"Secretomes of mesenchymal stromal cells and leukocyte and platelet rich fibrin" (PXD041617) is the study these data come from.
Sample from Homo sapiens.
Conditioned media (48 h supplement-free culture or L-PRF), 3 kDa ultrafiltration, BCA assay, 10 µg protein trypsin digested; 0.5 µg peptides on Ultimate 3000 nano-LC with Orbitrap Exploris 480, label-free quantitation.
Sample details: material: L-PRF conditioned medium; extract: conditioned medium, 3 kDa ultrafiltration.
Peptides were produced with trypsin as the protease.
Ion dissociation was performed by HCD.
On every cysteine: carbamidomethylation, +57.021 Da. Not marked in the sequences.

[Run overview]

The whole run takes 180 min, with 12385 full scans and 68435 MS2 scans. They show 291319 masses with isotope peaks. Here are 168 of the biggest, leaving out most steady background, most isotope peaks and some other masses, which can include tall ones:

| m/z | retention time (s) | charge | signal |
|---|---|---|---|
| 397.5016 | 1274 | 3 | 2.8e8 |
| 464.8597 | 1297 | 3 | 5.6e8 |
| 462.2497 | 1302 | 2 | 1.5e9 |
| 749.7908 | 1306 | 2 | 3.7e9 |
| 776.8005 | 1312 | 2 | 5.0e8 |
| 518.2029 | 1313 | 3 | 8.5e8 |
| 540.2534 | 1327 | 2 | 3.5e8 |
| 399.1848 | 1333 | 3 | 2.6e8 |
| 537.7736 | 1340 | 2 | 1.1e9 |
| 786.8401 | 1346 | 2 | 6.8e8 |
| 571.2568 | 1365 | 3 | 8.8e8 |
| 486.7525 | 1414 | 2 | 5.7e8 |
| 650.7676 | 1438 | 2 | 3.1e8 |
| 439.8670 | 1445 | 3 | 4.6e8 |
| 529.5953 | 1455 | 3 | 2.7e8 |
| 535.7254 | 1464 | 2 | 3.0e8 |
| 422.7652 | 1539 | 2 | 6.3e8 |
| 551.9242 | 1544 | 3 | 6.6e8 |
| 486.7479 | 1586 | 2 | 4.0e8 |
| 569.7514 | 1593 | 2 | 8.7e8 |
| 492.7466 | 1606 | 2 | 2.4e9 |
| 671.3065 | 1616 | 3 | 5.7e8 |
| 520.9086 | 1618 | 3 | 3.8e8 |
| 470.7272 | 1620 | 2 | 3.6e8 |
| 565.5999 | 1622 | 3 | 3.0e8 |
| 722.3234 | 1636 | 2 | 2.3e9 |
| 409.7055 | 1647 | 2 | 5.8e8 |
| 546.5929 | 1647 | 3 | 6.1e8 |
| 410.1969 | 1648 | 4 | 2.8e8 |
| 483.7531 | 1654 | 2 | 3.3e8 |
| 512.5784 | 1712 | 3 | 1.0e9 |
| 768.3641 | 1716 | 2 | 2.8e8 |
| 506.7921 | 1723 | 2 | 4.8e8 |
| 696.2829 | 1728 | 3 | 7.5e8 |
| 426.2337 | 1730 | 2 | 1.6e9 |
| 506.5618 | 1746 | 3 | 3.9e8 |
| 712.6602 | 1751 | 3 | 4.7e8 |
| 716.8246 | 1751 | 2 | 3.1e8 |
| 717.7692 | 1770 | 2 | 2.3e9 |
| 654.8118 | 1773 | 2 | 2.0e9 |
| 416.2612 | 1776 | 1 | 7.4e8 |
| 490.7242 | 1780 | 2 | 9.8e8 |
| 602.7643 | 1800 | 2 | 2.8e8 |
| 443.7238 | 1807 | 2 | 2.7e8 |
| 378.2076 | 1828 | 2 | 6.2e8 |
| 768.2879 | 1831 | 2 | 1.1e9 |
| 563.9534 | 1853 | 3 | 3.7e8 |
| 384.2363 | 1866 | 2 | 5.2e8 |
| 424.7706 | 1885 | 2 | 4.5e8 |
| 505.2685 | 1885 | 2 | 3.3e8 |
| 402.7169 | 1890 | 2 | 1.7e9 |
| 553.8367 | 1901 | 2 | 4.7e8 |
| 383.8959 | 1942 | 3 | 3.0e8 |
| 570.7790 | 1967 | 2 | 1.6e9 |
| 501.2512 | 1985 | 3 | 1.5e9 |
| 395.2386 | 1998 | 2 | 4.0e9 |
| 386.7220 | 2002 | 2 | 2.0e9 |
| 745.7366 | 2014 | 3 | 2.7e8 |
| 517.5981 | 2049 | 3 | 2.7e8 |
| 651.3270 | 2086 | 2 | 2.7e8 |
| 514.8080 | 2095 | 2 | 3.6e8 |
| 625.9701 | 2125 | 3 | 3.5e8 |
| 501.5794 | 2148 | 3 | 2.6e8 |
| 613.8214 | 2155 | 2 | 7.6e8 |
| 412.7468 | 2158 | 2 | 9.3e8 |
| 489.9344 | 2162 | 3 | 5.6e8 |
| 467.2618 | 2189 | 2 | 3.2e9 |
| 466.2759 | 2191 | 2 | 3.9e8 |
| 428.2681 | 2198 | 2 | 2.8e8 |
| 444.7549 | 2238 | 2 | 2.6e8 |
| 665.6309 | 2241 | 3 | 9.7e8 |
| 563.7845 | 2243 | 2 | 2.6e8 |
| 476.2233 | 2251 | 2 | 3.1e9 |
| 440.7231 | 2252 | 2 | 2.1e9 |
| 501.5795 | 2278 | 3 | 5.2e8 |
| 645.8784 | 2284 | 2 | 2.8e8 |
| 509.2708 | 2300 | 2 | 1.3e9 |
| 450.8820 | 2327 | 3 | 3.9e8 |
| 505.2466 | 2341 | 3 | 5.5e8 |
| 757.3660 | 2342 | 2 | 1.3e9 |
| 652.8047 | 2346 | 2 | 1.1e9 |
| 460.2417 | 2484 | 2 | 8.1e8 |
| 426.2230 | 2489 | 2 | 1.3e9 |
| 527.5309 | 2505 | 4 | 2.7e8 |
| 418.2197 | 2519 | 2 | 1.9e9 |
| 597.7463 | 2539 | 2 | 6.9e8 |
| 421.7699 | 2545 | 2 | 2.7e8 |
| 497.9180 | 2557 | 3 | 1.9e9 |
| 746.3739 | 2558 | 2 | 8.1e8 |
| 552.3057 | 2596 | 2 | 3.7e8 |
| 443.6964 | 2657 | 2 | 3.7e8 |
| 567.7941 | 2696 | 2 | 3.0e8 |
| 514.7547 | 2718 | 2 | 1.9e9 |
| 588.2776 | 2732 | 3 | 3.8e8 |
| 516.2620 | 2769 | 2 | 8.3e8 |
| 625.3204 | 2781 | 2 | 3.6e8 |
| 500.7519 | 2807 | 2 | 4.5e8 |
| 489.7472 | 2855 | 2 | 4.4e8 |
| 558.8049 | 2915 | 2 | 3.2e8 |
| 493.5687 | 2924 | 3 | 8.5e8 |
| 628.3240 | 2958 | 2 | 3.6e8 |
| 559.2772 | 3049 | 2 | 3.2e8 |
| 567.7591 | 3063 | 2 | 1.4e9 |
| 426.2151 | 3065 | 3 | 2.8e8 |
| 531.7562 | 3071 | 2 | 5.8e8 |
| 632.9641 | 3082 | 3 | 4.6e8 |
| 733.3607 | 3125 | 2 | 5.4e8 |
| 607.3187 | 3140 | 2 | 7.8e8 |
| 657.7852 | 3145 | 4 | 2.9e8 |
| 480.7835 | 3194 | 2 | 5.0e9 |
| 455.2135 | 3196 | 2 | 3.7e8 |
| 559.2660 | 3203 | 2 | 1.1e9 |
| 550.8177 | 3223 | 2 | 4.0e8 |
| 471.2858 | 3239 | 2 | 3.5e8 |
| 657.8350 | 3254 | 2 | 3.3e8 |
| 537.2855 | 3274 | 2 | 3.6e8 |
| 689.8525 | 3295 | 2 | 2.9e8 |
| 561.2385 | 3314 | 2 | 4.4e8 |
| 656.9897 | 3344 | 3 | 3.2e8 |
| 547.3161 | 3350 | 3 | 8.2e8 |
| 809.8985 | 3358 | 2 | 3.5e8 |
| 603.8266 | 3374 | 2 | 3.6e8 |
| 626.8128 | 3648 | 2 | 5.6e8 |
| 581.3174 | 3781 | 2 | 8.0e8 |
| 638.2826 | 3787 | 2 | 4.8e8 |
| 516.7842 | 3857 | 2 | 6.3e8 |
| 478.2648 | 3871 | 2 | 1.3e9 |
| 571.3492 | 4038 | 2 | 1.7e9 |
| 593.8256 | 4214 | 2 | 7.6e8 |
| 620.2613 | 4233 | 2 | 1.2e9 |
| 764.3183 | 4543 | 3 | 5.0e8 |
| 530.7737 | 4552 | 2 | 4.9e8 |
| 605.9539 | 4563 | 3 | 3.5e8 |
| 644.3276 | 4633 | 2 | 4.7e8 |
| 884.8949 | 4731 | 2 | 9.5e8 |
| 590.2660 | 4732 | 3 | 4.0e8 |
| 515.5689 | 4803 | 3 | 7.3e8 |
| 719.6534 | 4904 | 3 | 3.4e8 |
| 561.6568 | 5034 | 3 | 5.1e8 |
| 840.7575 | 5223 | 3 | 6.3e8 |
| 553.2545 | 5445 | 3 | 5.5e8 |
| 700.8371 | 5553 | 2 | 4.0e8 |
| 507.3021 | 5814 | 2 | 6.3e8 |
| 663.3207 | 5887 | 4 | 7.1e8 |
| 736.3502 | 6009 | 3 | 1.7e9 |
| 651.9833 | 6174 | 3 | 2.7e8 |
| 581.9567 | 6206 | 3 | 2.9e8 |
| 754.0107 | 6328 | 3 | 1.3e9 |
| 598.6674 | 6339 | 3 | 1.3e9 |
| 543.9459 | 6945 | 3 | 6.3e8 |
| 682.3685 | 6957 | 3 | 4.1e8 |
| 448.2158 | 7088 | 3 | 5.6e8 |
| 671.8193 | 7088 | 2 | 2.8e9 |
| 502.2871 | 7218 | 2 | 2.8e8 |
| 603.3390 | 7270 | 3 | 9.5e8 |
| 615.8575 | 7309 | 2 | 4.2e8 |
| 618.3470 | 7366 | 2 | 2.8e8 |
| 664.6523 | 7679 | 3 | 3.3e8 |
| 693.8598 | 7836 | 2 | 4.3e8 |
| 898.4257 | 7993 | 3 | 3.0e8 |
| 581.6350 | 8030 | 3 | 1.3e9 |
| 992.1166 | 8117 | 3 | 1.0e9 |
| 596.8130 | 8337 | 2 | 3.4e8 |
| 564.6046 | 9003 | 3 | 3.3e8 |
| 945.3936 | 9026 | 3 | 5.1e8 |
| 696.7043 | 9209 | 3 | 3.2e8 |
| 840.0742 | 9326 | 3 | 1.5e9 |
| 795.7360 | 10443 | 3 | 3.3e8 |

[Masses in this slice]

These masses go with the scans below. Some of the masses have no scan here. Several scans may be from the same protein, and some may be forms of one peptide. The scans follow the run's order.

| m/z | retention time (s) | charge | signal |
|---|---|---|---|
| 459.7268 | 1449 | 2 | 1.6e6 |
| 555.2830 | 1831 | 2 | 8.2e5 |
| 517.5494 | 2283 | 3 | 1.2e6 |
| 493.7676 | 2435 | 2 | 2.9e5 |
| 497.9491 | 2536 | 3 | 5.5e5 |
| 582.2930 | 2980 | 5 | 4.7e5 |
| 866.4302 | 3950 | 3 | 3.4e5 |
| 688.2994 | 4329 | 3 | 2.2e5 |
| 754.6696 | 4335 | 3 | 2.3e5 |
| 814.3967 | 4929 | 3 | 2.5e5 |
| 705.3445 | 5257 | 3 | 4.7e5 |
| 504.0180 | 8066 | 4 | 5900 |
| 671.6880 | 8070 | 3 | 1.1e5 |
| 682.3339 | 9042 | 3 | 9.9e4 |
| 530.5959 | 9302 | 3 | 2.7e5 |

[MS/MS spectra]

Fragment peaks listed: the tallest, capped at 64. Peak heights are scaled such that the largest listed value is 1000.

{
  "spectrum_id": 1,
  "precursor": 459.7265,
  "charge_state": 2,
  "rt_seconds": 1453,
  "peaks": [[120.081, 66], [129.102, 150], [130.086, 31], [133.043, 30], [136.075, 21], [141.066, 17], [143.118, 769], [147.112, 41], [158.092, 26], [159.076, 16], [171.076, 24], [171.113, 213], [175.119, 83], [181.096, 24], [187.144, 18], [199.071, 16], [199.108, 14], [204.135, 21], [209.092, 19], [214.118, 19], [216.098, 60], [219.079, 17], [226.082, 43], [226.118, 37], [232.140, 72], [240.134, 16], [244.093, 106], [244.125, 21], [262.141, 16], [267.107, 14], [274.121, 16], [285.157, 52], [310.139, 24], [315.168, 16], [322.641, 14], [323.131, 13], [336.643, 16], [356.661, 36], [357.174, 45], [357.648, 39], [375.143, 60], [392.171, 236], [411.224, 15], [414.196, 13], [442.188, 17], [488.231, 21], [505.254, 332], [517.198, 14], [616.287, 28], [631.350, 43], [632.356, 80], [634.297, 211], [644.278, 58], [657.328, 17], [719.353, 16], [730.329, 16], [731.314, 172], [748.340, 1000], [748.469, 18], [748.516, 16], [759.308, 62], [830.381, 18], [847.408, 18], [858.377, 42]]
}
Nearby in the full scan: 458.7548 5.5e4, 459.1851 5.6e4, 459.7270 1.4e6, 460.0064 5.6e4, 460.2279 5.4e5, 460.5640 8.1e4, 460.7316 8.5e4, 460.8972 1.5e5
ID: AVNELCGR - secure
Fragment annotation:
133.04 → imm(C(cam))
143.12 → a2
158.09 → y1-NH3
171.11 → b2
175.12 → y1
214.12 → internal-VN
216.10 → internal-NE-CO
226.08 → internal-NE-H2O
232.14 → y2
244.09 → internal-NE
274.12 → internal-LC
285.16 → b3
357.17 → internal-NEL
375.14 → y3-NH3
392.17 → y3
414.20 → b4
488.23 → y4-NH3
505.25 → y4
616.29 → y5-H2O
634.30 → y5
730.33 → y6-H2O
731.31 → y6-NH3
748.34 → y6
830.38 → y7-NH3
847.41 → y7

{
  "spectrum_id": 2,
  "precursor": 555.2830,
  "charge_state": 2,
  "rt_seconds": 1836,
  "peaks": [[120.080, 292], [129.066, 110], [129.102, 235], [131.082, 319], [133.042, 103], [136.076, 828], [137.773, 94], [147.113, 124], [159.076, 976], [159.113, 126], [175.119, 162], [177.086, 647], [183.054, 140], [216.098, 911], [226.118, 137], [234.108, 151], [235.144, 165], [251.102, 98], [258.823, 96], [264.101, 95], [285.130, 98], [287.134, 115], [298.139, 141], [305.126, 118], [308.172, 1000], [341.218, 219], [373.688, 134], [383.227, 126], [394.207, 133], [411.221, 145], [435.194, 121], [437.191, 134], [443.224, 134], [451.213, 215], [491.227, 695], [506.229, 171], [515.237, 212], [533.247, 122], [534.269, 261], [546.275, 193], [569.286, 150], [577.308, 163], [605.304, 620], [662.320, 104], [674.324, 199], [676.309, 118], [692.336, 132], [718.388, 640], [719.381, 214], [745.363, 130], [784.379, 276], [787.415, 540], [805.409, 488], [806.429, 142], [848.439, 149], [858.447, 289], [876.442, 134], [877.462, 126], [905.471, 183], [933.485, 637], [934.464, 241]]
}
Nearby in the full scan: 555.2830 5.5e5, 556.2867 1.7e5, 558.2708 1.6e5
ID: LGHPEALSAGTG - secure
Fragment annotation:
129.07 → internal-AG
159.08 → y2-H2O
177.09 → y2
216.10 → y3-H2O
234.11 → y3
287.13 → y4-H2O
298.14 → internal-PEA
308.17 → b3
394.21 → b8-H2O++
411.22 → internal-PEAL
534.27 → b5
546.28 → precursor-H2O++
577.31 → a6
605.30 → b6
718.39 → b7
784.38 → y9-H2O
787.42 → b8-H2O
805.41 → b8
858.45 → b9-H2O
876.44 → b9
933.49 → b10

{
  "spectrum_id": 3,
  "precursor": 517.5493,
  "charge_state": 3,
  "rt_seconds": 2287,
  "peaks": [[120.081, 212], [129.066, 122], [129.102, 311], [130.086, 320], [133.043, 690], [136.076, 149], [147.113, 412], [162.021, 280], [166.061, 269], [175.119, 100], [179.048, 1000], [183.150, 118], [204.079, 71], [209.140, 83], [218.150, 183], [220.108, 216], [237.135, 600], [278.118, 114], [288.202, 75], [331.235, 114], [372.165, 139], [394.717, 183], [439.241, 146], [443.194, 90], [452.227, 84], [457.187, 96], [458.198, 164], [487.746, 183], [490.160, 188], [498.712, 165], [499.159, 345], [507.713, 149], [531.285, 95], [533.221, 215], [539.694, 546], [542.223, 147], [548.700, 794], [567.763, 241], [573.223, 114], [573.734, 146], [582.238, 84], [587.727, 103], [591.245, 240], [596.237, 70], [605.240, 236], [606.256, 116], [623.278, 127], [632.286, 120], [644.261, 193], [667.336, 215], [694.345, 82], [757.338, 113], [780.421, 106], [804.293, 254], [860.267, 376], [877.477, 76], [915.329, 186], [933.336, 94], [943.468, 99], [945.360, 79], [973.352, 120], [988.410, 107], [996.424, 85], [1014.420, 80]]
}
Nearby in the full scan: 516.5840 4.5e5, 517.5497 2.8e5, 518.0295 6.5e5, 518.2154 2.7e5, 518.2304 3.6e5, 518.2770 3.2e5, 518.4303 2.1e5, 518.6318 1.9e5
ID: AYHPHCFTCVVC - secure
Fragment annotation:
120.08 → imm(F)
133.04 → imm(C(cam))
136.08 → imm(Y)
179.05 → y1
278.12 → y2
372.17 → b3
457.19 → b7++
498.71 → b8-H2O++
507.71 → b8++
587.73 → b9++
945.36 → y7
996.42 → b8-H2O
1014.42 → b8

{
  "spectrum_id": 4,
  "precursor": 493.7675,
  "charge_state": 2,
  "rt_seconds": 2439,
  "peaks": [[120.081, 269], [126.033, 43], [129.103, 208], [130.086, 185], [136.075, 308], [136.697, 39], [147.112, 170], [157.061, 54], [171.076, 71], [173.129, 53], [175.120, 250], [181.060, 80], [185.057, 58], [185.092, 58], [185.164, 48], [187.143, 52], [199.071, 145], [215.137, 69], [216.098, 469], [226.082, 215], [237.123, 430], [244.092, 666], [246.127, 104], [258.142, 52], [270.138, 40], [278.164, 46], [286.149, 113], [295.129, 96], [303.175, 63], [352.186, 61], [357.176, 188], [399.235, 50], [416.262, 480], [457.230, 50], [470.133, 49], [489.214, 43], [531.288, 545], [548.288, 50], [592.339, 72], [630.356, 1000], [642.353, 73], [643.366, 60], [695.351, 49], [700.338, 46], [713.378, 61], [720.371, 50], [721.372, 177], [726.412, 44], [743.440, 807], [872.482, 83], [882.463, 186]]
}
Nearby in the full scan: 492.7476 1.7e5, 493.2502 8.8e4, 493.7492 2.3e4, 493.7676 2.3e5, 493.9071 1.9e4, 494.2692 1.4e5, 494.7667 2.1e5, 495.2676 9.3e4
ID: NEIVDLQR - secure
Fragment annotation:
175.12 → y1
216.10 → a2
226.08 → b2-H2O
244.09 → b2
286.15 → y2-NH3
303.18 → y2
357.18 → b3
399.24 → y3-NH3
416.26 → y3
457.23 → internal-EIVD
531.29 → y4
630.36 → y5
726.41 → y6-NH3
743.44 → y6
872.48 → y7

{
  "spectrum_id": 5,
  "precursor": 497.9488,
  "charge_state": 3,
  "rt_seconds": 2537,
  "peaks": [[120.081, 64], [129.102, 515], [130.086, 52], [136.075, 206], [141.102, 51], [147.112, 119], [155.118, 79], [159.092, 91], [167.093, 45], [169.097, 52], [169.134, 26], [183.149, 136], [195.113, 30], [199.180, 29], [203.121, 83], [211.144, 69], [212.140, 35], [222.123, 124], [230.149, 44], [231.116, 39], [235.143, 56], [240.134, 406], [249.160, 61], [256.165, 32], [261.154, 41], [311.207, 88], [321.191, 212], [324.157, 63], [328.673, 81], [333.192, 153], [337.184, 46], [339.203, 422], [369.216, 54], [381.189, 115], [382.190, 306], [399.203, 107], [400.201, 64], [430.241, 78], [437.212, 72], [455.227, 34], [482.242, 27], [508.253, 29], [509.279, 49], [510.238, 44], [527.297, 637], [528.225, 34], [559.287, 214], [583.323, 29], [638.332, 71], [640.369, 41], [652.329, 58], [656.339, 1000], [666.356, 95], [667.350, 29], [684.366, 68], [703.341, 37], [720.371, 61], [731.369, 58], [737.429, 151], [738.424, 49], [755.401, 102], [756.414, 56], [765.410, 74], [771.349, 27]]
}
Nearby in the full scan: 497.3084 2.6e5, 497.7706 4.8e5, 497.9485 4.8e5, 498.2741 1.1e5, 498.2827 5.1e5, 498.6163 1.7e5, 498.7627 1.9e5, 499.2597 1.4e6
ID: TKPAAGGTAPLPPWK - secure
Fragment annotation:
129.10 → y1-H2O
130.09 → y1-NH3
147.11 → y1
159.09 → imm(W)
212.14 → b2-H2O
230.15 → b2
235.14 → b5++
240.13 → internal-PAA
333.19 → y2
369.22 → y6++
381.19 → internal-PPW
430.24 → y3
509.28 → b6-NH3
527.30 → y4
583.32 → b7
666.36 → b8-H2O
667.35 → b8-NH3
684.37 → b8
737.43 → y6
755.40 → b9

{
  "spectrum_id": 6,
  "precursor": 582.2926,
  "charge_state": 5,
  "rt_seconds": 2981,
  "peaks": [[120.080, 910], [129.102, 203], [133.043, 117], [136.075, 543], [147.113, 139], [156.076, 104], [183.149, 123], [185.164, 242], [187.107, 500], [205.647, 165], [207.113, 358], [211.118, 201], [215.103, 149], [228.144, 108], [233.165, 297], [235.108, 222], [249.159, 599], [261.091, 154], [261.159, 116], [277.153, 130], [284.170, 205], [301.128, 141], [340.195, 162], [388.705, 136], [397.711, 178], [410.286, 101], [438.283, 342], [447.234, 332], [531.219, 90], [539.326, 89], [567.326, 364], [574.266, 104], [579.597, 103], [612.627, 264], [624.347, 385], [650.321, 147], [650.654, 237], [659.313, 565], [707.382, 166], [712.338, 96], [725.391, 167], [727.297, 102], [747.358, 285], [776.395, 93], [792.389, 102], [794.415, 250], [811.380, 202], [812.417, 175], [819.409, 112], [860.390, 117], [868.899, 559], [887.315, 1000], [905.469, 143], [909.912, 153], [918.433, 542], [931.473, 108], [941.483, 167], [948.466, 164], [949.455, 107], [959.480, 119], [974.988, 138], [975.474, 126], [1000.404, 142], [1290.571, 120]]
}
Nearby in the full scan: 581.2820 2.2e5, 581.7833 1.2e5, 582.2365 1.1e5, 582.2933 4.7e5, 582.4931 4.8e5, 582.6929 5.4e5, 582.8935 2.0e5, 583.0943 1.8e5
ID: ARPLEGTSFIVDQANRPHCVPDYHK - secure
Fragment annotation:
120.08 → imm(F)
129.10 → y1-H2O
133.04 → imm(C(cam))
136.08 → imm(Y)
147.11 → y1
187.11 → internal-VD-CO
207.11 → internal-SF-CO
211.12 → b2-NH3
215.10 → internal-VD
228.14 → b2
233.17 → internal-FI-CO
235.11 → internal-SF
261.16 → internal-FI
284.17 → y2
301.13 → internal-YH
397.71 → b8-H2O++
410.29 → a4
438.28 → b4
447.23 → y3
539.33 → a5
567.33 → b5
579.60 → y14+++
612.63 → y15+++
624.35 → b6
650.32 → y16+++
650.65 → y16+++ M+1
659.31 → y5
707.38 → b7-H2O
725.39 → b7
747.36 → y12++
794.42 → b8-H2O
811.38 → y13++
812.42 → b8
860.39 → y14-NH3++
868.90 → y14++
909.91 → y15-NH3++
918.43 → y15++
941.48 → b9-H2O
959.48 → b9
974.99 → y16++

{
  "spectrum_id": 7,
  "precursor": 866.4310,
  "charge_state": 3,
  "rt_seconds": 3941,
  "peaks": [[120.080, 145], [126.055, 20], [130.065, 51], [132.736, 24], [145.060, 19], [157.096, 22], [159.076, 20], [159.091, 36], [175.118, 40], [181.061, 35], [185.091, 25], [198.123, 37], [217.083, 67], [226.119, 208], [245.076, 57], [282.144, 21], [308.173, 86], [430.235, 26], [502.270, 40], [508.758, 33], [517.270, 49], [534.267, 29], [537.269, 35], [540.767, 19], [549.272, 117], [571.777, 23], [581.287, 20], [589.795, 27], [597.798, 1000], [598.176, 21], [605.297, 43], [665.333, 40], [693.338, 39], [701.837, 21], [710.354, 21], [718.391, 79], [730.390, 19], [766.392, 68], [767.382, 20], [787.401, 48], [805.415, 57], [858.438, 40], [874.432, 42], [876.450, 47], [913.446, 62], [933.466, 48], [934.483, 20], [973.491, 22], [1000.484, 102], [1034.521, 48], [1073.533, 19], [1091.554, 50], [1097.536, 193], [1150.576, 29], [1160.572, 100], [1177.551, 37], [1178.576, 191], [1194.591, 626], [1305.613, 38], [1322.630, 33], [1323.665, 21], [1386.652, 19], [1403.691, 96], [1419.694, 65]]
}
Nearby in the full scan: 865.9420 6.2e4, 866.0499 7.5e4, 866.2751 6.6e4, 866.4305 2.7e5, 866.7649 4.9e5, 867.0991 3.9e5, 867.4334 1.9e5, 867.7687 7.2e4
Compared with scan 2, this peptide measures about 1487.72 Da heavier. Recurring here: scan 2's b3, b5, b6, b7, b8, b9 and b10.
ID: LGHPEALSAGTGSPQPPSFTYAQQR - secure
Fragment annotation:
120.08 → imm(F)
145.06 → internal-GS
157.10 → internal-SP-CO
159.08 → internal-SA
175.12 → y1
185.09 → internal-SP
198.12 → internal-PQ-CO
226.12 → internal-PQ
282.14 → internal-PPS
308.17 → b3
502.27 → y4
508.76 → b11-H2O++
534.27 → b5
537.27 → b12-H2O++
540.77 → y9-NH3++
549.27 → y9++
589.80 → b13++
597.80 → y10++
605.30 → b6
665.33 → y5
693.34 → b15-H2O++
701.84 → y12-NH3++
710.35 → y12++
718.39 → b7
766.39 → y6
787.40 → b8-H2O
805.42 → b8
858.44 → b9-H2O
876.45 → b9
913.45 → y7
933.47 → b10
1000.48 → y8
1034.52 → b11
1073.53 → b12-H2O
1091.55 → b12
1097.54 → y9
1150.58 → a13
1160.57 → b13-H2O
1177.55 → y10-NH3
1178.58 → b13
1194.59 → y10
1305.61 → y11-NH3
1322.63 → y11
1386.65 → b15-NH3
1403.69 → b15
1419.69 → y12

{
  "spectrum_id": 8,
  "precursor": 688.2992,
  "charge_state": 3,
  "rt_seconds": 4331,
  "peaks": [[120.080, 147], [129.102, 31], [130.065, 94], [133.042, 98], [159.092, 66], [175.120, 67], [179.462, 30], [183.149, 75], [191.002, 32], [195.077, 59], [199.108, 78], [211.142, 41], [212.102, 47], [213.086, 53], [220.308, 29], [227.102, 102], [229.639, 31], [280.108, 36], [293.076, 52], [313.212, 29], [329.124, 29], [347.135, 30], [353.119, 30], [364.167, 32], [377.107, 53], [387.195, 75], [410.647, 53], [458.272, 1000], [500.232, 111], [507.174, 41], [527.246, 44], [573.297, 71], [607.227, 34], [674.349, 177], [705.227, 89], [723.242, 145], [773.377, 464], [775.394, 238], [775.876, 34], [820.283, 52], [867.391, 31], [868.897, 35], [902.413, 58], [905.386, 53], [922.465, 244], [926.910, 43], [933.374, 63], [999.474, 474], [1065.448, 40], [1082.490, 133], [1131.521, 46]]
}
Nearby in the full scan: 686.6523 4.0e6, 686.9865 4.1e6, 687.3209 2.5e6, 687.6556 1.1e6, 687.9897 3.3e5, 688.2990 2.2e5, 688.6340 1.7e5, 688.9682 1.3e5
ID: CSVCSEPIMPEPGRDETV - probable
Fragment annotation:
133.04 → a1
329.12 → b3-H2O
347.14 → b3
387.20 → y7++
500.23 → y9++
507.17 → b4
705.23 → b6-H2O
723.24 → b6
773.38 → y7
820.28 → b7
902.41 → y8
905.39 → a8
933.37 → b8
999.47 → y9

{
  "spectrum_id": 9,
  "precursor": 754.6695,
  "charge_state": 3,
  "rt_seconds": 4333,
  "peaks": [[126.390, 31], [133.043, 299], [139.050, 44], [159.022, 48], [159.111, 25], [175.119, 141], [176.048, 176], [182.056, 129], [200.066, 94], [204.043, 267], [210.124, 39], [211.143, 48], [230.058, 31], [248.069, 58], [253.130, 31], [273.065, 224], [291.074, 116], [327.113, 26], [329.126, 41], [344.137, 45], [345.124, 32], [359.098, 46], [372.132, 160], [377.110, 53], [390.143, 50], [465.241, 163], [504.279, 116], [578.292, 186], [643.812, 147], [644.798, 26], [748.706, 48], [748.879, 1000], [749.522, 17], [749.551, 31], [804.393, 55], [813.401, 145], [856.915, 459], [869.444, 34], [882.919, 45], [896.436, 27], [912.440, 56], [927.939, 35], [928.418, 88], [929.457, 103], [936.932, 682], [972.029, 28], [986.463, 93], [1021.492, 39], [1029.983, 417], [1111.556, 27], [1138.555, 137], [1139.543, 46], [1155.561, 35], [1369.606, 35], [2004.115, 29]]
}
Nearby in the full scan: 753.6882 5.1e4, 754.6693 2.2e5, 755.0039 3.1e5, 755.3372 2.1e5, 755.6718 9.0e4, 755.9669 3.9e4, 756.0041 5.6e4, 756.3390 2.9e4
ID: (+43.01)-CSVCSEPIMPEPGRDETVR - probable
Fragment annotation:
133.04 → imm(C(cam))
175.12 → y1
176.05 → a1
204.04 → b1
211.14 → internal-PI
230.06 → internal-CS-H2O
248.07 → internal-CS
273.07 → b2-H2O
291.07 → b2
359.10 → internal-CSE-H2O
372.13 → b3-H2O
377.11 → internal-CSE
390.14 → b3
465.24 → y8++
504.28 → y4
578.29 → y10++
643.81 → y11++
748.88 → y13++
804.39 → y14-H2O++
813.40 → y14++
856.92 → y15++
928.42 → y16-NH3++
936.93 → y16++
986.46 → y17++
1029.98 → y18++
1138.56 → y10-NH3

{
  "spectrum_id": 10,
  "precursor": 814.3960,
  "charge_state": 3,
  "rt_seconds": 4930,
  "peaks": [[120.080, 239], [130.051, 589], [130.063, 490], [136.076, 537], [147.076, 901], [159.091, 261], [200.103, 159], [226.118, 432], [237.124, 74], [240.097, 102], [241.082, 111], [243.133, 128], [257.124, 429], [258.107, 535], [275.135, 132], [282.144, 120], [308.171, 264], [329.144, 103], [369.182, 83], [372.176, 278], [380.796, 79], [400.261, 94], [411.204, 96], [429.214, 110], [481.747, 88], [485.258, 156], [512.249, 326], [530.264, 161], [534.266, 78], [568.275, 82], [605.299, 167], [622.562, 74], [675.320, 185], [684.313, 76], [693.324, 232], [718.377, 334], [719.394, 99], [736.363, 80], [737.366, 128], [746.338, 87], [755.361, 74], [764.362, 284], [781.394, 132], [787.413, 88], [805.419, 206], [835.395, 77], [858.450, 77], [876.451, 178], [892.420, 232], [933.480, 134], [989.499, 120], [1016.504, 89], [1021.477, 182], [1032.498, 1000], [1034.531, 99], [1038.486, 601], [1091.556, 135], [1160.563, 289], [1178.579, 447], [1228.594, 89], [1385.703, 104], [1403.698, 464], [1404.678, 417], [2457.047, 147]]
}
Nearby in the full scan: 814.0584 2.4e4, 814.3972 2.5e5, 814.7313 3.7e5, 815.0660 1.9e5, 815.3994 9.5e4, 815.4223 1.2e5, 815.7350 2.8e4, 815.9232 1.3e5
Compared with scan 7, the neutral mass is about 156.11 Da lighter. Recurring here: scan 7's b7, b8, b9, b10, b11, b12, b13 and b15. Shifted by that mass: that scan's y10 to 1038.49 (y9 here).
ID: LGHPEALSAGTGSPQPPSFTYAQQ - secure
Fragment annotation:
120.08 → imm(F)
130.05 → y1-NH3
136.08 → imm(Y)
147.08 → y1
200.10 → internal-AQ
226.12 → internal-PQ
257.12 → y2-H2O
258.11 → y2-NH3
275.14 → y2
282.14 → internal-PPS
308.17 → b3
329.14 → y3-NH3
429.21 → internal-PPSF
534.27 → b5
605.30 → b6
693.32 → internal-PPSFTY
718.38 → b7
787.41 → b8-H2O
805.42 → b8
858.45 → b9-H2O
876.45 → b9
933.48 → b10
1016.50 → b11-H2O
1021.48 → y9-NH3
1034.53 → b11
1038.49 → y9
1091.56 → b12
1160.56 → b13-H2O
1178.58 → b13
1403.70 → b15

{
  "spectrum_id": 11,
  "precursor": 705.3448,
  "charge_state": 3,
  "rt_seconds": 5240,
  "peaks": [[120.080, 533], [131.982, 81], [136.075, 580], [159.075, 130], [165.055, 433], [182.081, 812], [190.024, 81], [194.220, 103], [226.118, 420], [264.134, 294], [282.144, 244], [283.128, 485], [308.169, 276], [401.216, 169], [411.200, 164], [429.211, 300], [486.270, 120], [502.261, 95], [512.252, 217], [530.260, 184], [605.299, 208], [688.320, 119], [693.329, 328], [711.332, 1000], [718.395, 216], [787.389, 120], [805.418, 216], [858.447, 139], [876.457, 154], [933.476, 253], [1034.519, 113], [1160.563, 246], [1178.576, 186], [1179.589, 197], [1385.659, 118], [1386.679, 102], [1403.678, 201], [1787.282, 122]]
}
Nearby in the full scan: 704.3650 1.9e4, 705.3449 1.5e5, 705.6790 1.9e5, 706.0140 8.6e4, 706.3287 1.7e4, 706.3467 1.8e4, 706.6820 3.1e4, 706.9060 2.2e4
Relative to scan 10, the neutral mass is about 327.15 Da lighter. Recurring here: that scan's b3, b6, b8, b9, b10, b11, b13 and b15. Moved by the same mass: that scan's y9 to 711.33 (y6 here).
ID: LGHPEALSAGTGSPQPPSFTY - secure
Fragment annotation:
120.08 → imm(F)
136.08 → imm(Y)
159.08 → internal-SA
182.08 → y1
226.12 → internal-PQ
264.13 → internal-PPS-H2O
282.14 → internal-PPS
283.13 → y2
308.17 → b3
429.21 → internal-PPSF
530.26 → internal-PPSFT
605.30 → b6
693.33 → y6-H2O
711.33 → y6
718.40 → b7
805.42 → b8
858.45 → b9-H2O
876.46 → b9
933.48 → b10
1034.52 → b11
1160.56 → b13-H2O
1178.58 → b13
1179.59 → b13 M+1
1385.66 → b15-H2O
1386.68 → b15-NH3
1403.68 → b15

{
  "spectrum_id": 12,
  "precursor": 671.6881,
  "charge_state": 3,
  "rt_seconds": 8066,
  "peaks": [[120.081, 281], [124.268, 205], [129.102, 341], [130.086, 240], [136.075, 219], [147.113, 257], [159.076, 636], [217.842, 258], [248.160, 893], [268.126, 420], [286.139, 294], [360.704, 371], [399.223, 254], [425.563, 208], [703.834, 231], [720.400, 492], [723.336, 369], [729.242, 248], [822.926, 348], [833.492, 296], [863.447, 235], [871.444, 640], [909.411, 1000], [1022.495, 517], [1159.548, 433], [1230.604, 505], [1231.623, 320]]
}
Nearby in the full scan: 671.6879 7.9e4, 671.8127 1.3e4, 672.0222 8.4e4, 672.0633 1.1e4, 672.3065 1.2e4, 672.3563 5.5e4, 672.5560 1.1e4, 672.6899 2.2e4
ID: TGLPSTLLAHIWSLCDTK - secure
Fragment annotation:
129.10 → y1-H2O
130.09 → y1-NH3
147.11 → y1
159.08 → b2
248.16 → y2
268.13 → internal-PST-H2O
286.14 → internal-PST
399.22 → internal-LPST
723.34 → y6
822.93 → y14++
871.44 → y15++
909.41 → y7
1022.50 → y8
1159.55 → y9
1230.60 → y10

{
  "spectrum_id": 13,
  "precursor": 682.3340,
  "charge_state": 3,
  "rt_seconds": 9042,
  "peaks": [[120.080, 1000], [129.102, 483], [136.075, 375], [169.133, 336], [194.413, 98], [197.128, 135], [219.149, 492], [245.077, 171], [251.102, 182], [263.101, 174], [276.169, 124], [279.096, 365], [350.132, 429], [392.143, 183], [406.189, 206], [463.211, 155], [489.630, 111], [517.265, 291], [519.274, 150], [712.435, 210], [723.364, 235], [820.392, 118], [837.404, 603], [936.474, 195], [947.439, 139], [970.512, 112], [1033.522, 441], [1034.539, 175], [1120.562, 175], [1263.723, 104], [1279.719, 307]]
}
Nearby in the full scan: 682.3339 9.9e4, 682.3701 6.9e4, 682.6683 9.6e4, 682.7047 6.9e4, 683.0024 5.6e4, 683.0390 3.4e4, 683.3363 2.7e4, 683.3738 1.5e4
ID: YDAIFDSLSPVNGFLSGDK - secure
Fragment annotation:
120.08 → imm(F)
129.10 → y1-H2O
136.08 → imm(Y)
169.13 → internal-PV-CO
197.13 → internal-PV
251.10 → a2
263.10 → internal-FD
279.10 → b2
350.13 → b3
406.19 → y4
463.21 → b4
517.27 → y10++
519.27 → y5
723.36 → y7
837.40 → y8
936.47 → y9
1033.52 → y10
1120.56 → y11

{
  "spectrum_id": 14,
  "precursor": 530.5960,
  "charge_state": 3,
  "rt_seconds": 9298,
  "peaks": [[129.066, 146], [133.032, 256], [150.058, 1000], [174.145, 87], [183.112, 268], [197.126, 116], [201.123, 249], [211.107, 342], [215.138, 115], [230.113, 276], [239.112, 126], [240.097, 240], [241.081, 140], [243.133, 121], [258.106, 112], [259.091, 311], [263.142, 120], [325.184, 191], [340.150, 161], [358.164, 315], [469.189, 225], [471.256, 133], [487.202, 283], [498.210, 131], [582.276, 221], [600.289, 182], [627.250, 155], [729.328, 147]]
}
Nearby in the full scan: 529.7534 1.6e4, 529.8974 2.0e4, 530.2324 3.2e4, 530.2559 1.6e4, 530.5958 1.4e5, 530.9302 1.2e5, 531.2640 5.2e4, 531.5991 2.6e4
ID: EVEELEQLTQQLM - secure
Fragment annotation:
150.06 → y1
197.13 → internal-LT-H2O
201.12 → a2
211.11 → b2-H2O
215.14 → internal-LT
230.11 → internal-TQ
240.10 → internal-EQ-H2O
241.08 → internal-EE-H2O
243.13 → internal-EL
258.11 → internal-EQ
259.09 → internal-EE
263.14 → y2
340.15 → b3-H2O
358.16 → b3
469.19 → b4-H2O
471.26 → internal-QLTQ
487.20 → b4
582.28 → b5-H2O
600.29 → b5
729.33 → b6

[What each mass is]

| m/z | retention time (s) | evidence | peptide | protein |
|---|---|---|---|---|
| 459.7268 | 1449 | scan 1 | AVNELCGR | ZYX |
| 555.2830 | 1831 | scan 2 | LGHPEALSAGTG | ZYX |
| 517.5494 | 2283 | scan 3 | AYHPHCFTCVVC | ZYX |
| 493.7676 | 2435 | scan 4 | NEIVDLQR | EPS15 |
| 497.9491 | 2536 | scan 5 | TKPAAGGTAPLPPWK | ZYX |
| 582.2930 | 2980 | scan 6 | ARPLEGTSFIVDQANRPHCVPDYHK | ZYX |
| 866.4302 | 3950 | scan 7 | LGHPEALSAGTGSPQPPSFTYAQQR | ZYX |
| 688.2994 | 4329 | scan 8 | CSVCSEPIMPEPGRDETV | ZYX |
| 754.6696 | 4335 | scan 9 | (+43.01)-CSVCSEPIMPEPGRDETVR | ZYX |
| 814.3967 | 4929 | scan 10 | LGHPEALSAGTGSPQPPSFTYAQQ | ZYX |
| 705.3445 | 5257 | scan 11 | LGHPEALSAGTGSPQPPSFTY | ZYX |
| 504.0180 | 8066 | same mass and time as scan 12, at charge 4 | TGLPSTLLAHIWSLCDTK | EPS15 |
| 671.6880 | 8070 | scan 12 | TGLPSTLLAHIWSLCDTK | EPS15 |
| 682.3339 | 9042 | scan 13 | YDAIFDSLSPVNGFLSGDK | EPS15 |
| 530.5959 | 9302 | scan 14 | EVEELEQLTQQLM | ZYX |

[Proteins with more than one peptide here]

- Scans 1, 2, 3, 5, 6, 7, 8, 9, 10, 11 and 14: 11 peptides of Zyxin (ZYX, Q15942). These scans cover residues 187-201, 296-320, 355-367, 379-386, 462-498 and 504-522 of its 572 residues.
- Scans 4, 12 and 13: 3 peptides of Epidermal growth factor receptor substrate 15 (EPS15, P42566). These scans cover residues 132-150, 255-272 and 340-347 of its 896 residues.